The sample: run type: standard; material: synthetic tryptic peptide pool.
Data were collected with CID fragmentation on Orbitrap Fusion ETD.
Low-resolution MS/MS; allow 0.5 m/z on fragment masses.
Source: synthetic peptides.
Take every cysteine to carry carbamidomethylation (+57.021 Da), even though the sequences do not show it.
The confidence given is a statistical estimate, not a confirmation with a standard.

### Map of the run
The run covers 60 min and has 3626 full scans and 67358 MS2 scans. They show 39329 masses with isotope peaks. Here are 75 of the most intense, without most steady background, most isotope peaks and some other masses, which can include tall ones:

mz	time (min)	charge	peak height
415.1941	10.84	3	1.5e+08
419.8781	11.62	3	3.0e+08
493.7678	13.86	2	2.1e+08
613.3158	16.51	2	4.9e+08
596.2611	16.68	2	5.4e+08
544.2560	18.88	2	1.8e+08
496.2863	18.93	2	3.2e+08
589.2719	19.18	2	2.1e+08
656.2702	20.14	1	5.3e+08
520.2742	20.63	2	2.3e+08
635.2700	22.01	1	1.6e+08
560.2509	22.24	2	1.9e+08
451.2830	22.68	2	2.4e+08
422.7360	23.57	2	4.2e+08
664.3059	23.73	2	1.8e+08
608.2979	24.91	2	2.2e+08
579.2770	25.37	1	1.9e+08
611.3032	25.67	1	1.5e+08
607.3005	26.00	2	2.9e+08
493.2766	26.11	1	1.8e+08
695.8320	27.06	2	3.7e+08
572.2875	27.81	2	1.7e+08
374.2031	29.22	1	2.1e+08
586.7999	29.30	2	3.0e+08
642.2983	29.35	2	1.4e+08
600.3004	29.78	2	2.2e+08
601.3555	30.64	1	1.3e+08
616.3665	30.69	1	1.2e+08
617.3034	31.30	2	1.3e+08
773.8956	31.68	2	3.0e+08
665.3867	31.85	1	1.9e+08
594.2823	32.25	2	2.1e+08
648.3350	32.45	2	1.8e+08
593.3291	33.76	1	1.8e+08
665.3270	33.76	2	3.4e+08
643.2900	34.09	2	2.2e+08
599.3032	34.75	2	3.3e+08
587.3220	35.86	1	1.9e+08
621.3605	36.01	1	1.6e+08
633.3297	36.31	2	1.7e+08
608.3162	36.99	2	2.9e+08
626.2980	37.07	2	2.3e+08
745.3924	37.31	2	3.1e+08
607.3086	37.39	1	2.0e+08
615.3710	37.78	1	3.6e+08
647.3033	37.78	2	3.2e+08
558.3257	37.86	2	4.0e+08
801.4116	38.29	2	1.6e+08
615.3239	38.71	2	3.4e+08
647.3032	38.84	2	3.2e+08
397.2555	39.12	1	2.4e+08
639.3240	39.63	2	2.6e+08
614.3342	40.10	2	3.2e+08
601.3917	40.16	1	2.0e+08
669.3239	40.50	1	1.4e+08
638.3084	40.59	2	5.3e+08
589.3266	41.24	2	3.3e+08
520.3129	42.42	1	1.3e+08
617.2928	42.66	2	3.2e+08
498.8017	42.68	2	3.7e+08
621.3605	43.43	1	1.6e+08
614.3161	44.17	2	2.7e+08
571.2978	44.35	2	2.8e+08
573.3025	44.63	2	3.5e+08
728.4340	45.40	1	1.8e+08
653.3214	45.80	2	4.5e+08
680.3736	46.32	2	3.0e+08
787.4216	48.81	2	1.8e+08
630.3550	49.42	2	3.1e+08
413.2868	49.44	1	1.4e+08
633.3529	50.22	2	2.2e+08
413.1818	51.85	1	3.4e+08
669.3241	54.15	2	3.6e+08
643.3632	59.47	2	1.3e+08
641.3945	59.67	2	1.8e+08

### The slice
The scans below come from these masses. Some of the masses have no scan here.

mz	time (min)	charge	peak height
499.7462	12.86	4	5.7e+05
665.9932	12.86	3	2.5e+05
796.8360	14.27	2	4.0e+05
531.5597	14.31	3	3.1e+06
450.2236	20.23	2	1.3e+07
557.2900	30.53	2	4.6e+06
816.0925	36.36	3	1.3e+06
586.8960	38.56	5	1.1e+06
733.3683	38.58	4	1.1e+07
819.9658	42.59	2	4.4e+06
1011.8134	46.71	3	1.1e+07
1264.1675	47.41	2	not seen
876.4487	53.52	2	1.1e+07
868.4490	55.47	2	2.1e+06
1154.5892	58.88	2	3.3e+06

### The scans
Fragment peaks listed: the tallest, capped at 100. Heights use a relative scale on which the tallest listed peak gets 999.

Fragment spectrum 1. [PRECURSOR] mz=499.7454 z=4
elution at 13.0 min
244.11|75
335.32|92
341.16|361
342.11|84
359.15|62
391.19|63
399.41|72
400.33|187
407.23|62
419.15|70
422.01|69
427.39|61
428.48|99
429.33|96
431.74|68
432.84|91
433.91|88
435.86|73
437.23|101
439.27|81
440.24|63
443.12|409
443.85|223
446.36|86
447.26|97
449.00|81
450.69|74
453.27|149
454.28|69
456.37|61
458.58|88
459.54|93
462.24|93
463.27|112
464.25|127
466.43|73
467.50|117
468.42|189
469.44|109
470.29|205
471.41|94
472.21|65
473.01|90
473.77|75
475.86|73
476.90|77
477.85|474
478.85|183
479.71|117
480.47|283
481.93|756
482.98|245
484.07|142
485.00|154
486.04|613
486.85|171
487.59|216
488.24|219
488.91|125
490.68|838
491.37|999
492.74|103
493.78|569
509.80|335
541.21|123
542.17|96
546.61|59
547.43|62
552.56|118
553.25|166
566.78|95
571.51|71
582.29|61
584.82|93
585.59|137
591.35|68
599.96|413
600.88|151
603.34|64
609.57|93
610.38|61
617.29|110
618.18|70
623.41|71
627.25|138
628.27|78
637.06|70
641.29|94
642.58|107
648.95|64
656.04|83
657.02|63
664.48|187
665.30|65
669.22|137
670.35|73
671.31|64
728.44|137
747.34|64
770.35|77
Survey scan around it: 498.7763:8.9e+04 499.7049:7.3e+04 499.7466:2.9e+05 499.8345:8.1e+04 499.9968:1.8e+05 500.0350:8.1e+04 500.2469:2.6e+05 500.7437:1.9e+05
Candidate sequences:
  RHLATHAEPGQEQAEPPQ	confident
Matched peaks: 244.11 (y2), 341.16 (y3), 407.23 (b3), 470.29 (y4), 486.04 (b13+++), 509.80 (b14+++), 541.21 (y5), 599.96 (b11++), 664.48 (b12++), 669.22 (y6), 670.35 (y6 13C), 728.44 (b13++)

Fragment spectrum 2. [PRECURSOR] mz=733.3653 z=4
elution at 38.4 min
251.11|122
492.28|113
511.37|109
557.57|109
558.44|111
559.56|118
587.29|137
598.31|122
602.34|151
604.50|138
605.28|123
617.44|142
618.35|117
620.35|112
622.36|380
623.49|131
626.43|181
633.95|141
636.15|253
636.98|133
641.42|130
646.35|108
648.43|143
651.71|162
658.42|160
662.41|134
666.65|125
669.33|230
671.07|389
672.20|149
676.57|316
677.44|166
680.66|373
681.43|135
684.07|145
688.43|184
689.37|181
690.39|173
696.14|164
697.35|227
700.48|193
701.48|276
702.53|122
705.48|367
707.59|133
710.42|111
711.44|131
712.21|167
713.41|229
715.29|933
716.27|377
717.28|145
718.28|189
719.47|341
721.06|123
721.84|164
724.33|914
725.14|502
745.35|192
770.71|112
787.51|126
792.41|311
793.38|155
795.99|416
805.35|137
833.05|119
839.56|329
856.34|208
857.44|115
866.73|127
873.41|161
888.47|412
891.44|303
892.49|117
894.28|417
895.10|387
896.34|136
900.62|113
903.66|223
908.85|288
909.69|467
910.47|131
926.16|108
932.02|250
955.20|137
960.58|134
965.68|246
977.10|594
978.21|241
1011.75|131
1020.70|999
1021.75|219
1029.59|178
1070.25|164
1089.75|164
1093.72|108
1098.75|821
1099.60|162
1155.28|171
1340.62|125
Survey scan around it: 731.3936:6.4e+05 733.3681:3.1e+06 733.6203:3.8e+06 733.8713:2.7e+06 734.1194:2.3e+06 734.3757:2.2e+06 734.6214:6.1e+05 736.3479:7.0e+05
Candidate sequences:
  HIENQLGVSFQSHLPELQQFQHEGK	probable
Matched peaks: 251.11 (b2), 598.31 (y5), 622.36 (b5), 623.49 (b5 13C), 671.07 (b12++), 745.35 (y6), 792.41 (b7), 793.38 (b7 13C), 795.99 (y13++ or b14++), 839.56 (y14++), 873.41 (y7), 891.44 (b8), 892.49 (b8 13C), 894.28 (y23+++), 903.66 (y15++), 960.58 (b9-H2O), 965.68 (b17++), 977.10 (y16++), 1020.70 (y17++), 1029.59 (b18++), 1070.25 (y18++), 1093.72 (b19++), 1098.75 (y19++), 1155.28 (y20++), 1340.62 (y11 or b12)

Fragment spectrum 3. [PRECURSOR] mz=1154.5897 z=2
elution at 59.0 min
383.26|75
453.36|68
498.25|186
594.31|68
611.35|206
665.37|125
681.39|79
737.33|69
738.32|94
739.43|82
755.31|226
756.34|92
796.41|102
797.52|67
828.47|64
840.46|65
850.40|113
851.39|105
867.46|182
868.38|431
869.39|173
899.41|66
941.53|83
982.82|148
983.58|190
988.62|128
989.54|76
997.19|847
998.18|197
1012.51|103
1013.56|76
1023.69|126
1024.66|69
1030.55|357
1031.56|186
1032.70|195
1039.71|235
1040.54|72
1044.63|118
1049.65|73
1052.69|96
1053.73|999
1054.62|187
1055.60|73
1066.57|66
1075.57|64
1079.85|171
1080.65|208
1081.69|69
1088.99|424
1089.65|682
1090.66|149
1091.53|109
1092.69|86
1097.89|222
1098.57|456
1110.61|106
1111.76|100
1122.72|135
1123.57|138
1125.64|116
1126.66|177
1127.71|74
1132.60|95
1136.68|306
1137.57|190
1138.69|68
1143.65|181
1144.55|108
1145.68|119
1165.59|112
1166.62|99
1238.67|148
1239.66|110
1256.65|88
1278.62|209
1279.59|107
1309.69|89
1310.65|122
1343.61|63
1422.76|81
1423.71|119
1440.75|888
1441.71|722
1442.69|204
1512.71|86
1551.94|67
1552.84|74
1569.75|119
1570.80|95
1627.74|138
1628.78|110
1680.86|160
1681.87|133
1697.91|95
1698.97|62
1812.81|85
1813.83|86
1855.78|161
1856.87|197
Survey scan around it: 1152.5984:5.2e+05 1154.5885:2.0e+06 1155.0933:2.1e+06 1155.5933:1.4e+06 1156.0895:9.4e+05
Candidate sequences:
  IPGDLDQEPSLLYADLDHLAL	confident
Matched peaks: 383.26 (b4), 453.36 (y4), 594.31 (b6-NH3), 611.35 (b6), 681.39 (y6), 796.41 (y7), 797.52 (y7 13C), 850.40 (b8-H2O), 867.46 (y8), 868.38 (b8), 869.39 (b8 13C), 997.19 (b18++), 1012.51 (y9-H2O), 1013.56 (y9-H2O 13C), 1030.55 (y9), 1031.56 (y9 13C), 1049.65 (y19++), 1053.73 (b19++), 1088.99 (b20++ or y20-H2O++), 1143.65 (y10), 1144.55 (y10 13C), 1145.68 (precursor-H2O++), 1165.59 (b11), 1166.62 (b11 13C), 1238.67 (y11-H2O), 1239.66 (y11-H2O 13C), 1256.65 (y11), 1278.62 (b12), 1279.59 (b12 13C), 1343.61 (y12), 1422.76 (y13-H2O), 1423.71 (b13-H2O), 1440.75 (y13), 1512.71 (b14), 1551.94 (y14-H2O), 1569.75 (y14), 1570.80 (y14 13C), 1627.74 (b15), 1628.78 (b15 13C), 1680.86 (y15-NH3), 1681.87 (y15-NH3 13C), 1697.91 (y15), 1698.97 (y15 13C), 1812.81 (y16), 1813.83 (y16 13C), 1855.78 (b17), 1856.87 (b17 13C)

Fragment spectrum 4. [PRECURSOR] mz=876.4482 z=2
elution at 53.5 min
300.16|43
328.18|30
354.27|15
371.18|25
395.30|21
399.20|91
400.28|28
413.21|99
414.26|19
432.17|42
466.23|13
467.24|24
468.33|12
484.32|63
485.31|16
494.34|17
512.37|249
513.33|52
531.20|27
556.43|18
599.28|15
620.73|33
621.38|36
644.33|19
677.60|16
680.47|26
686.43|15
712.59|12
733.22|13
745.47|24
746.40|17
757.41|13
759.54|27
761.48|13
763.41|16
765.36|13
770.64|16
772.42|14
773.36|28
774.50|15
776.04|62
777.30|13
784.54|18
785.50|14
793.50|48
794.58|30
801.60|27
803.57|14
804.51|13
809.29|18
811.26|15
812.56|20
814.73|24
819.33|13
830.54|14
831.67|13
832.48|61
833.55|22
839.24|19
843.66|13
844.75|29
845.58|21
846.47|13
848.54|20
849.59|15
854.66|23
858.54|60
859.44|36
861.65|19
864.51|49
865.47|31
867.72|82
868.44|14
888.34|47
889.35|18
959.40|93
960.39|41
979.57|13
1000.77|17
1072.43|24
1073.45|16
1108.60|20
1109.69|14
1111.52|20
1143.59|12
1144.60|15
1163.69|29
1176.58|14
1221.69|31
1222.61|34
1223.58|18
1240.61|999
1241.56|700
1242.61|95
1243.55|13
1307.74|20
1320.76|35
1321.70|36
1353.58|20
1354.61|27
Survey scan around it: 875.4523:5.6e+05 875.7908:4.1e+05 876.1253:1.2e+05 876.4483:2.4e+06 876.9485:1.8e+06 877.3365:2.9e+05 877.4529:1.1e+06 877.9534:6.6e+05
Candidate sequences:
  LVDAIPALADELVM(ox)EH	confident
Matched peaks: 300.16 (a3), 328.18 (b3), 371.18 (a4), 399.20 (b4), 400.28 (b4 13C), 432.17 (y3), 484.32 (a5), 512.37 (b5), 531.20 (y4), 680.47 (b7), 773.36 (y6), 774.50 (y6 13C), 793.50 (b8), 794.58 (b8 13C), 864.51 (b9), 865.47 (b9 13C), 867.72 (precursor-H2O++), 888.34 (y7), 889.35 (y7 13C), 959.40 (y8), 960.39 (y8 13C), 1072.43 (y9), 1073.45 (y9 13C), 1221.69 (b12), 1222.61 (y11-H2O), 1223.58 (y11-H2O 13C), 1240.61 (y11), 1241.56 (y11 13C), 1320.76 (b13), 1321.70 (b13 13C)

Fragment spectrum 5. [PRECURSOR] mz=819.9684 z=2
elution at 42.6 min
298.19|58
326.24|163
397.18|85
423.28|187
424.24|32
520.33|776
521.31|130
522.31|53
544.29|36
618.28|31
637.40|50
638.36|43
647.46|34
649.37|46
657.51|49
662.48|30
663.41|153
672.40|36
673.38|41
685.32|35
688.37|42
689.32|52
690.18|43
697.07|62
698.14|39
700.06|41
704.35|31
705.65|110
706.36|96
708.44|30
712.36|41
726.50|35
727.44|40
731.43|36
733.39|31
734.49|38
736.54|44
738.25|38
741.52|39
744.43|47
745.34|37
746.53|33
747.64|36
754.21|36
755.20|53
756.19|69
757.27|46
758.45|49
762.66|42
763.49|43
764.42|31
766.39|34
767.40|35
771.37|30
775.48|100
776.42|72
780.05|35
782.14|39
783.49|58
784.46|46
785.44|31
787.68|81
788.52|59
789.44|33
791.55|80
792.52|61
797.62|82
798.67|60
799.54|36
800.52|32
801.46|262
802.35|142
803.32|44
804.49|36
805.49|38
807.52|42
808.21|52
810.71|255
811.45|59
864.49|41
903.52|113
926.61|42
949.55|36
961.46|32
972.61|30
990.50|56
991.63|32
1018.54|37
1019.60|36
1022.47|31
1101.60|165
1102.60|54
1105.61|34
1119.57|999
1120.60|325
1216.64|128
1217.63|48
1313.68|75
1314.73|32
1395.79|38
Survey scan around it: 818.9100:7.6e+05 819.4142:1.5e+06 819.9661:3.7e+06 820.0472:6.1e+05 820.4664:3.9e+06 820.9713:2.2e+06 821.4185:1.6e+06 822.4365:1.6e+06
Candidate sequences:
  ILIHGLQGASEPPPPL	confident
Matched peaks: 326.24 (y3), 423.28 (y4), 424.24 (y4 13C), 520.33 (y5), 521.31 (y5 13C), 647.46 (b6), 649.37 (y6), 758.45 (b7-NH3), 775.48 (b7), 810.71 (precursor-H2O++), 864.49 (y9), 903.52 (b9), 972.61 (b10-H2O), 990.50 (b10), 991.63 (b10 13C), 1101.60 (b11-H2O), 1105.61 (y11), 1119.57 (b11), 1120.60 (b11 13C), 1216.64 (b12), 1217.63 (b12 13C), 1313.68 (b13), 1314.73 (b13 13C)

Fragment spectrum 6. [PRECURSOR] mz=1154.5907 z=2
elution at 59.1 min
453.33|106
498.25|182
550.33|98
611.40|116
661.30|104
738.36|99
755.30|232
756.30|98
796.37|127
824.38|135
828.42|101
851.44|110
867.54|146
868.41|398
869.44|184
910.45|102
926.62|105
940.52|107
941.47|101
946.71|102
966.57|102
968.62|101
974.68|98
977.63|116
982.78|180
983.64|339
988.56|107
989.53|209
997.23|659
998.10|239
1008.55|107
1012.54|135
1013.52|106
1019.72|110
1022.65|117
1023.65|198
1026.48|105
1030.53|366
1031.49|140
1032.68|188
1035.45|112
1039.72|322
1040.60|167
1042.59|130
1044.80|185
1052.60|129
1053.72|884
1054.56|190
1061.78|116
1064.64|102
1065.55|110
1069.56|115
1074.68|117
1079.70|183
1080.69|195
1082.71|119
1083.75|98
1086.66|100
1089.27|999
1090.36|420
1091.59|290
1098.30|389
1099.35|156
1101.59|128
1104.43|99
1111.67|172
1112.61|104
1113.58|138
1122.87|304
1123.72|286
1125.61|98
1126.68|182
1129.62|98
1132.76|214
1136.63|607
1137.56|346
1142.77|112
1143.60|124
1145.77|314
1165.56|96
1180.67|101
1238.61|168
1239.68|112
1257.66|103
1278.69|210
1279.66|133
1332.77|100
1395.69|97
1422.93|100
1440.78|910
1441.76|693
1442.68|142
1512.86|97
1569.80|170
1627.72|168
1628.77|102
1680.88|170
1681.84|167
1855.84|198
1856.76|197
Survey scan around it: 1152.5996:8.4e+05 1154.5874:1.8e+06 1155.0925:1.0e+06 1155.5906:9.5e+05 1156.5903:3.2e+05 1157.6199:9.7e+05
Same precursor as scan 3 and at about the same time. Shared peaks include that scan's b19++, y4, y7, y8, y9, y10, y13 and y14.
Candidate sequences:
  IPGDLDQEPSLLYADLDHLAL	confident
Matched peaks: 453.33 (y4), 550.33 (y5-H2O), 611.40 (b6), 796.37 (y7), 851.44 (b8-NH3), 867.54 (y8), 868.41 (b8), 869.44 (b8 13C), 997.23 (b18++), 1030.53 (y9), 1031.49 (y9 13C), 1035.45 (b10-NH3), 1052.60 (b10), 1053.72 (b19++), 1089.27 (b20++ or y20-H2O++), 1098.30 (y20++), 1125.61 (y10-H2O), 1143.60 (y10), 1145.77 (precursor-H2O++), 1165.56 (b11), 1278.69 (b12), 1279.66 (b12 13C), 1440.78 (y13), 1512.86 (b14), 1569.80 (y14), 1627.72 (b15), 1628.77 (b15 13C), 1680.88 (y15-NH3), 1681.84 (y15-NH3 13C), 1855.84 (b17), 1856.76 (b17 13C)

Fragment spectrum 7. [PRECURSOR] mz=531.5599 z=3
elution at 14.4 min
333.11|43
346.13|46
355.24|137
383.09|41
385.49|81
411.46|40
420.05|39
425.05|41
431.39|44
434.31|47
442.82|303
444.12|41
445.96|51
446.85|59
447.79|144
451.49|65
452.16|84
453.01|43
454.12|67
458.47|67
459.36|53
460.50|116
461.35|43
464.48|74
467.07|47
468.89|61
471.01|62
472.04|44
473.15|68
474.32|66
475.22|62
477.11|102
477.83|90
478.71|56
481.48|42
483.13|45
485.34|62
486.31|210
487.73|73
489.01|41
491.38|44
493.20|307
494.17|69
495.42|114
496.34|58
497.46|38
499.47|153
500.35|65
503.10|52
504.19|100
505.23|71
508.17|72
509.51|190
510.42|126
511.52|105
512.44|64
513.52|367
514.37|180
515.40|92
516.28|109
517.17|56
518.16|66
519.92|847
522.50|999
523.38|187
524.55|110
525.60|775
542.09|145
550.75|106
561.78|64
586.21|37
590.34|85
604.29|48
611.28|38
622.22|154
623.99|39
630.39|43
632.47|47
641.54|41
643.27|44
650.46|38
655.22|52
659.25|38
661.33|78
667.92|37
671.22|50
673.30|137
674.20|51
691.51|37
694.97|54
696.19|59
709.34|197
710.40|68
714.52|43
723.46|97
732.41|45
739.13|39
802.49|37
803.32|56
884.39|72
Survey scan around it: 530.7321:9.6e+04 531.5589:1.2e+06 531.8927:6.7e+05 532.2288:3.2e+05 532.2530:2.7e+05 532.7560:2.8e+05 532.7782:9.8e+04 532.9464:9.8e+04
Candidate sequences:
  FSHVDSPNSECKGE	confident
Matched peaks: 333.11 (y3), 442.82 (b8++), 486.31 (b9++), 493.20 (y4), 494.17 (y4 13C), 504.19 (y9++), 525.60 (precursor-H2O+++), 550.75 (b10++), 586.21 (b5), 622.22 (y5), 673.30 (b6), 674.20 (b6 13C), 709.34 (y6), 710.40 (y6 13C), 723.46 (y13++ or b13++), 884.39 (b8)

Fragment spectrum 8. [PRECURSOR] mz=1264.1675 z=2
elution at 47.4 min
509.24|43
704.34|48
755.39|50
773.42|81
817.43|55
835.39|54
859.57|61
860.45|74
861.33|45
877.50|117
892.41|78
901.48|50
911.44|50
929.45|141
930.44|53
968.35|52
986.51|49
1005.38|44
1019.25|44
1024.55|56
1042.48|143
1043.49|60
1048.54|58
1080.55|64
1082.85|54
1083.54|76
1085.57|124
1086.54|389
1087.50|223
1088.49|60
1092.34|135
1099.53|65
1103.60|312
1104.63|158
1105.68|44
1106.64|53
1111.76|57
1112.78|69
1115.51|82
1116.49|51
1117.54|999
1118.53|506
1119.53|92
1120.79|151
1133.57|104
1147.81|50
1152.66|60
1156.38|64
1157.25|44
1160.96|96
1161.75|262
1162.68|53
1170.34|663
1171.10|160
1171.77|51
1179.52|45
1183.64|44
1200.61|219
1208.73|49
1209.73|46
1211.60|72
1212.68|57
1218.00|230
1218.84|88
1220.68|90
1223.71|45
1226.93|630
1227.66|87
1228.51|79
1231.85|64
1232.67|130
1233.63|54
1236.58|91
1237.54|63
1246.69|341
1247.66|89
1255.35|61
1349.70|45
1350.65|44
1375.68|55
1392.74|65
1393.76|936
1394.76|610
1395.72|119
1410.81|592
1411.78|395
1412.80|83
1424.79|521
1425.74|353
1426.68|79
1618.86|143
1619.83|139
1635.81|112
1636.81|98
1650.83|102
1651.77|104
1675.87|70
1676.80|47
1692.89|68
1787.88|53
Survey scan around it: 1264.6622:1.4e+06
Candidate sequences:
  QGLQVLTHPEPPLPQGPYTEGVLG	confident
Matched peaks: 509.24 (b5-NH3), 817.43 (y8-H2O), 835.39 (y8), 859.57 (b8-H2O), 860.45 (b8-NH3), 861.33 (b8-NH3 13C), 877.50 (b8), 892.41 (y9), 1085.57 (b10-H2O), 1086.54 (b10-NH3), 1087.50 (b10-NH3 13C), 1092.34 (b20++), 1099.53 (y11-H2O), 1103.60 (b10), 1104.63 (b10 13C), 1117.54 (y11), 1118.53 (y11 13C), 1120.79 (b21++), 1170.34 (b22++), 1171.77 (y22++), 1183.64 (b11-NH3), 1200.61 (b11), 1226.93 (b23++), 1255.35 (precursor-H2O++), 1392.74 (b13-H2O), 1393.76 (b13-NH3), 1394.76 (b13-NH3 13C), 1410.81 (b13), 1411.78 (b13 13C), 1424.79 (y14), 1425.74 (y14 13C), 1618.86 (b15-NH3), 1619.83 (b15-NH3 13C), 1635.81 (b15), 1636.81 (b15 13C), 1650.83 (y16), 1651.77 (y16 13C), 1675.87 (b16-NH3), 1676.80 (b16-NH3 13C), 1692.89 (b16), 1787.88 (y17)

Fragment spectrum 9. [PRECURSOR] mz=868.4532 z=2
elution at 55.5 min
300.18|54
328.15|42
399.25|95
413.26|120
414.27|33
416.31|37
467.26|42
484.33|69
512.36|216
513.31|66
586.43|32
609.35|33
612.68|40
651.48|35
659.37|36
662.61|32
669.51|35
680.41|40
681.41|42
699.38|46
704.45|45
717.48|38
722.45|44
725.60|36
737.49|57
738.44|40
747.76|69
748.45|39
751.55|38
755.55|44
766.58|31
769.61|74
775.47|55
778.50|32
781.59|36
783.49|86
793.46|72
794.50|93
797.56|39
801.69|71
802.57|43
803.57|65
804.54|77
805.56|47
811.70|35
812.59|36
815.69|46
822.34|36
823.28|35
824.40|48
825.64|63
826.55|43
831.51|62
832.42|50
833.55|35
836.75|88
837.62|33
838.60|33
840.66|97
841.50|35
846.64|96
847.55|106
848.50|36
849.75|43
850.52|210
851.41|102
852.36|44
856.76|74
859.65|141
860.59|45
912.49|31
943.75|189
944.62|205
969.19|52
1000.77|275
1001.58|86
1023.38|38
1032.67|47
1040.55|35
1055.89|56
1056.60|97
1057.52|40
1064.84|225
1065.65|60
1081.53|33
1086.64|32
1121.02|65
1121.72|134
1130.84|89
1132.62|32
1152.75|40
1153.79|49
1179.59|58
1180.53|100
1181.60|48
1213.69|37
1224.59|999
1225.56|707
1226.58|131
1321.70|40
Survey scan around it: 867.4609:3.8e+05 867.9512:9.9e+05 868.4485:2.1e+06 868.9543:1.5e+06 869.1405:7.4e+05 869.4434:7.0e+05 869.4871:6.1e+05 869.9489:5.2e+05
Against scan 4, this peptide measures about 15.99 Da lighter. The peaks in common include scan 4's b3, b4, b5, b7 and b8. Shifted by that mass: that scan's y3 to 416.31, y9 to 1056.60, y11 to 1224.59.
Candidate sequences:
  LVDAIPALADELVMEH	confident
Matched peaks: 300.18 (a3), 328.15 (b3), 399.25 (b4), 416.31 (y3), 484.33 (a5), 512.36 (b5), 513.31 (b5 13C), 609.35 (b6), 680.41 (b7), 775.47 (b8-H2O), 793.46 (b8), 846.64 (b9-H2O), 859.65 (precursor-H2O++), 1056.60 (y9), 1057.52 (y9 13C), 1224.59 (y11), 1225.56 (y11 13C)

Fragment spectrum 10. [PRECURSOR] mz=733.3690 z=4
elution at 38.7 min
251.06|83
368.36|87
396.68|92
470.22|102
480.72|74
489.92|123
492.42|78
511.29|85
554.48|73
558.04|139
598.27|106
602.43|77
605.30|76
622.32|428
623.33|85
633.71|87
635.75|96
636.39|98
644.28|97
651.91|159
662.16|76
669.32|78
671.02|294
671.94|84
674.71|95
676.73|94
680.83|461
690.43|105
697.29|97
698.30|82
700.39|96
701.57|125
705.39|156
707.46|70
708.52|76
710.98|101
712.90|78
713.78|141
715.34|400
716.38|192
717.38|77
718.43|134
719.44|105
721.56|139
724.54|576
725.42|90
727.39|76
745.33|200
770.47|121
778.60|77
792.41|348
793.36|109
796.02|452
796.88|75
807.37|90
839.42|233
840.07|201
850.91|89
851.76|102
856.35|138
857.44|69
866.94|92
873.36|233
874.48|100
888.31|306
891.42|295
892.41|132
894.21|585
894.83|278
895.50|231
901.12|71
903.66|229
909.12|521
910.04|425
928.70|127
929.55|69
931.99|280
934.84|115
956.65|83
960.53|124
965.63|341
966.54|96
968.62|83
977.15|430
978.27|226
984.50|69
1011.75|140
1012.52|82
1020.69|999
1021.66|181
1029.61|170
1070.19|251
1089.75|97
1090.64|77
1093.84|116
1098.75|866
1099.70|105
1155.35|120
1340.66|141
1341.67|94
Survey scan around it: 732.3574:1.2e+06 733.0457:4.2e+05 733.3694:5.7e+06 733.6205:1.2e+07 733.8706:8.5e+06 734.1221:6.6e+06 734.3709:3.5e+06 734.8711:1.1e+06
Same precursor as scan 2 and at about the same time. Recurring here: that scan's y14++, y15++, y16++, y17++, y18++, y19++, y20++ and y23+++.
Candidate sequences:
  HIENQLGVSFQSHLPELQQFQHEGK	confident
Matched peaks: 251.06 (b2), 368.36 (b6++), 396.68 (b7++), 470.22 (y4), 489.92 (b9++), 598.27 (y5), 605.30 (b5-NH3), 622.32 (b5), 623.33 (b5 13C), 651.91 (y16+++), 671.02 (b12++ or y11++), 680.83 (y17+++), 745.33 (y6), 778.60 (b20+++), 792.41 (b7), 793.36 (b7 13C), 796.02 (y13++ or b14++), 839.42 (y14++), 856.35 (y7-NH3), 857.44 (y7-NH3 13C), 873.36 (y7), 874.48 (y7 13C), 891.42 (b8), 892.41 (b8 13C), 894.21 (y23+++), 903.66 (y15++), 909.12 (b16++), 931.99 (y24+++), 960.53 (b9-H2O), 965.63 (b17++), 977.15 (y16++), 984.50 (y8-NH3), 1020.69 (y17++), 1029.61 (b18++), 1070.19 (y18++), 1093.84 (b19++), 1098.75 (y19++), 1155.35 (y20++), 1340.66 (y11 or b12)

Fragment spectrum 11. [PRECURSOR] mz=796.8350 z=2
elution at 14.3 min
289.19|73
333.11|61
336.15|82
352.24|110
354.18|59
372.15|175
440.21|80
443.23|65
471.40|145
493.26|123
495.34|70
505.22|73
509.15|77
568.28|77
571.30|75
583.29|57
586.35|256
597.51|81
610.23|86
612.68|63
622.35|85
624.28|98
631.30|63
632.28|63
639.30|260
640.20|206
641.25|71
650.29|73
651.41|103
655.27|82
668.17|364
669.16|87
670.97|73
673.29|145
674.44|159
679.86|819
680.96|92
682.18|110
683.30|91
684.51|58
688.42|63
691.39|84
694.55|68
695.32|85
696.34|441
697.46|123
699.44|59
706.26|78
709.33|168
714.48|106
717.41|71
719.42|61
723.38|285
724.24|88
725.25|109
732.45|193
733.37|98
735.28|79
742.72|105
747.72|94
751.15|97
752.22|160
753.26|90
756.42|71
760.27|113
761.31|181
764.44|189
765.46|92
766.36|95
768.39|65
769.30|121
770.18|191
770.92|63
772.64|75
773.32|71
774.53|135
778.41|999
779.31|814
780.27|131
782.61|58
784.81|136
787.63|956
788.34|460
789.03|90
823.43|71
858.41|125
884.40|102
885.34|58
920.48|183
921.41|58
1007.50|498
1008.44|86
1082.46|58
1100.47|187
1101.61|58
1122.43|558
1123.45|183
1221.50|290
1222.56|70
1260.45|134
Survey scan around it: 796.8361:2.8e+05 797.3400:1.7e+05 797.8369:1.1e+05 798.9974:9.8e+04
Same neutral mass as scan 7, at another charge and at about the same time. Shared peaks include that scan's b5, b6, b8, y3, y4, y5 and y6.
Candidate sequences:
  FSHVDSPNSECKGE	confident
Matched peaks: 333.11 (y3), 354.18 (b3-H2O), 372.15 (b3), 443.23 (a4), 471.40 (b4), 493.26 (y4), 568.28 (b5-H2O), 586.35 (b5), 622.35 (y5), 655.27 (b6-H2O), 673.29 (b6), 679.86 (y12++), 709.33 (y6), 723.38 (y13++ or b13++), 770.18 (b7), 787.63 (precursor-H2O++), 823.43 (y7), 884.40 (b8), 885.34 (b8 13C), 920.48 (y8), 921.41 (y8 13C), 1007.50 (y9), 1008.44 (y9 13C), 1082.46 (b10-H2O), 1100.47 (b10), 1101.61 (b10 13C), 1122.43 (y10), 1123.45 (y10 13C), 1221.50 (y11), 1222.56 (y11 13C), 1260.45 (b11)

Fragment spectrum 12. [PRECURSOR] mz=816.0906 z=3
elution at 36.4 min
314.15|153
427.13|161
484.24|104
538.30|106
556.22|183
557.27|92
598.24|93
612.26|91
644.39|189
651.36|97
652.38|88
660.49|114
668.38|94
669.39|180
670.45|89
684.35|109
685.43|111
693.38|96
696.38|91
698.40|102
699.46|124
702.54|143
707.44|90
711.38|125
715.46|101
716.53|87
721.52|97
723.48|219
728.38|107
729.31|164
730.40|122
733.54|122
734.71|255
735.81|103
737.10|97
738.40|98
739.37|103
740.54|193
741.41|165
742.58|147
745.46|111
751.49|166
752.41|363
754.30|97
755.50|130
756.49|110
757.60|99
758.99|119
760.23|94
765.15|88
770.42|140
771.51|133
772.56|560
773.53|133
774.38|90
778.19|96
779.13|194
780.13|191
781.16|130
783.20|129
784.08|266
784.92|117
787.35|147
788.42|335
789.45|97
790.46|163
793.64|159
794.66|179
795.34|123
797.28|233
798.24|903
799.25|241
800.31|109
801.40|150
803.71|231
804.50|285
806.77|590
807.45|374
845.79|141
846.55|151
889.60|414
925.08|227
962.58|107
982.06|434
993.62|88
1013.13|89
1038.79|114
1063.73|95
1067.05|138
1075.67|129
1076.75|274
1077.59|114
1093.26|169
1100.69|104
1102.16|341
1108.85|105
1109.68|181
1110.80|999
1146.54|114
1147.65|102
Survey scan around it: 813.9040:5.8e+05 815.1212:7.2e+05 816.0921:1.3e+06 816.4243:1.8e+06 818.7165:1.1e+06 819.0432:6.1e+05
Candidate sequences:
  ILSGLNASFPLHNNTGSSTVTTSK	probable
Matched peaks: 314.15 (b3), 484.24 (b5), 598.24 (b6), 669.39 (b7), 670.45 (b7 13C), 723.48 (y7), 772.56 (y15++), 790.46 (b15++), 889.60 (y17++), 925.08 (y18++), 982.06 (y19++), 1038.79 (y20++), 1067.05 (y21++), 1110.80 (y22++)

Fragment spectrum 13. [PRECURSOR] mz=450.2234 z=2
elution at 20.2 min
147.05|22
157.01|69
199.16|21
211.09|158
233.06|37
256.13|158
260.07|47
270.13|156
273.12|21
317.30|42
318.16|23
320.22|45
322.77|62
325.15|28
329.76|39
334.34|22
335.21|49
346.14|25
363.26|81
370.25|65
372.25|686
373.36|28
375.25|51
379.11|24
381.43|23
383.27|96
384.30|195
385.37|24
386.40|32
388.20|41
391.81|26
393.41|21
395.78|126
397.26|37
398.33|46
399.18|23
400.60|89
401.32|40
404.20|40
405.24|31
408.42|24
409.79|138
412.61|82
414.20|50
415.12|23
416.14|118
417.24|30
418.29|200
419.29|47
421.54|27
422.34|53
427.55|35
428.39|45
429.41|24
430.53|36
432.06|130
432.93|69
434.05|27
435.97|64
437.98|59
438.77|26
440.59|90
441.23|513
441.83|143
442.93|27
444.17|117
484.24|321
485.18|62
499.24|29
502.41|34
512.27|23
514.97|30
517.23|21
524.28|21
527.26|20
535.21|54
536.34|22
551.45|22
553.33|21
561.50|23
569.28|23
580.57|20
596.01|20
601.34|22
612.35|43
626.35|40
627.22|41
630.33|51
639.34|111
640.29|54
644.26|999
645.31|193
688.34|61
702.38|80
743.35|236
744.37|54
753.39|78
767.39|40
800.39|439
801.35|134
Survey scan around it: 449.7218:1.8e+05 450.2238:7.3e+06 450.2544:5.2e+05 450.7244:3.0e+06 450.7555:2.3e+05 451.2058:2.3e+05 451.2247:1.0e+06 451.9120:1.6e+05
Candidate sequences:
  VGVCTLHGG	confident
Matched peaks: 157.01 (b2), 256.13 (b3), 270.13 (y3), 363.26 (y7-H2O++), 372.25 (y7++), 383.27 (y4), 384.30 (b7++), 400.60 (y8++), 416.14 (b4), 417.24 (b4 13C), 441.23 (precursor-H2O++), 484.24 (y5), 485.18 (y5 13C), 499.24 (b5-H2O), 517.23 (b5), 612.35 (b6-H2O), 630.33 (b6), 644.26 (y6), 645.31 (y6 13C), 743.35 (y7), 744.37 (y7 13C), 767.39 (b7), 800.39 (y8), 801.35 (y8 13C)

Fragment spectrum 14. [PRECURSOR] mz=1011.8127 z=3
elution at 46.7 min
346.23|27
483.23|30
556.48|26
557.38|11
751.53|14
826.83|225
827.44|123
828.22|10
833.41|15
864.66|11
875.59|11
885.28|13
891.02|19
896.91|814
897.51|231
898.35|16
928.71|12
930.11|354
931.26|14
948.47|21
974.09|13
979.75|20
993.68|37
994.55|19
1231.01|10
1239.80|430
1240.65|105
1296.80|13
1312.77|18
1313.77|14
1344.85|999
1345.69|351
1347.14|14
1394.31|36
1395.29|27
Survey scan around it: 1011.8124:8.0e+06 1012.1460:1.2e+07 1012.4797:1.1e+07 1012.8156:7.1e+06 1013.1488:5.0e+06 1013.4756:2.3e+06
Candidate sequences:
  VFVPLPGSTVM(ox)LCDYKFDDESAEEIR	probable
Matched peaks: 346.23 (b3), 556.48 (b5), 557.38 (b5 13C), 826.83 (y21+++), 833.41 (y7), 896.91 (y23+++), 930.11 (y24+++), 948.47 (y8), 1239.80 (y21++), 1344.85 (y23++), 1394.31 (y24++)

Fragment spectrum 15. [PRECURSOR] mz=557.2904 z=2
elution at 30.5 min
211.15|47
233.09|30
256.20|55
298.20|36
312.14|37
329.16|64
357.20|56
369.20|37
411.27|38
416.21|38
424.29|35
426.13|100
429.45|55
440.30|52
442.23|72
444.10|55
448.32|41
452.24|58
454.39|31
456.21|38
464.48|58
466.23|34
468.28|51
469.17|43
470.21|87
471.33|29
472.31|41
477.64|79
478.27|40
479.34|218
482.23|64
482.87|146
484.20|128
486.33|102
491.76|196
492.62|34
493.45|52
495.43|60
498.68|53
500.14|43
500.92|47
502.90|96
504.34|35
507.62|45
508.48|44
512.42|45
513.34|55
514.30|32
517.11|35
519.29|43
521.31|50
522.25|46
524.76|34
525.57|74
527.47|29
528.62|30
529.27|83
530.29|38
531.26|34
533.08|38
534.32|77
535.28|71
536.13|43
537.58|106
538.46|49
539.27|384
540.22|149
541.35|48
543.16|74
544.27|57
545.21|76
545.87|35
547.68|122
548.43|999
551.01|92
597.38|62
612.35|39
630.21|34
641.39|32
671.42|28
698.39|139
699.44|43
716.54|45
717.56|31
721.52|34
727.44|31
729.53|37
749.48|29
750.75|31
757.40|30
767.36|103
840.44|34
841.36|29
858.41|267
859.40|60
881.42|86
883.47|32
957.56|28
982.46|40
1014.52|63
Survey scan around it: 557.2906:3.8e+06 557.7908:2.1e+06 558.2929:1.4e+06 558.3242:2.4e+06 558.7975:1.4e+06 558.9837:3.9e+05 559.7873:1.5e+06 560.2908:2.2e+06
Against scan 13, the neutral mass is about 214.13 Da heavier. The peaks in common include scan 13's b3, b4 and b7. Moved by the same mass, divided by the ion's charge: scan 13's b7++ to 491.76 (b10++ here), y3 to 484.20 (y5 here), y4 to 597.38 (y6 here), y5 to 698.39 (y7 here), y6 to 858.41 (y8 here).
Candidate sequences:
  VGVCTLHGGTL	confident
Matched peaks: 233.09 (y2), 256.20 (b3), 329.16 (y4-H2O), 416.21 (b4), 466.23 (y5-H2O), 470.21 (y9-H2O++), 479.34 (y9++), 484.20 (y5), 491.76 (b10++), 548.43 (precursor-H2O++), 597.38 (y6), 612.35 (b6-H2O), 698.39 (y7), 699.44 (y7 13C), 767.36 (b7), 840.44 (y8-H2O), 858.41 (y8), 859.40 (y8 13C), 881.42 (b9), 957.56 (y9), 982.46 (b10), 1014.52 (y10)

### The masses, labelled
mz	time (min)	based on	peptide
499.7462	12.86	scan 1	RHLATHAEPGQEQAEPPQ
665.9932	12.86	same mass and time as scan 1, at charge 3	RHLATHAEPGQEQAEPPQ
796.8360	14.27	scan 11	FSHVDSPNSECKGE
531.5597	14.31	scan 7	FSHVDSPNSECKGE
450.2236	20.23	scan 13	VGVCTLHGG
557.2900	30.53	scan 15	VGVCTLHGGTL
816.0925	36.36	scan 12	ILSGLNASFPLHNNTGSSTVTTSK
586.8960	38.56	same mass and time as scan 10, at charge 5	HIENQLGVSFQSHLPELQQFQHEGK
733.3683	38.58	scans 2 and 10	HIENQLGVSFQSHLPELQQFQHEGK
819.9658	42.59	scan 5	ILIHGLQGASEPPPPL
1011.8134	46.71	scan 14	VFVPLPGSTVM(ox)LCDYKFDDESAEEIR
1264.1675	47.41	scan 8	QGLQVLTHPEPPLPQGPYTEGVLG
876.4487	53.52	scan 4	LVDAIPALADELVM(ox)EH
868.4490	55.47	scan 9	LVDAIPALADELVMEH
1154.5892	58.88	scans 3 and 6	IPGDLDQEPSLLYADLDHLAL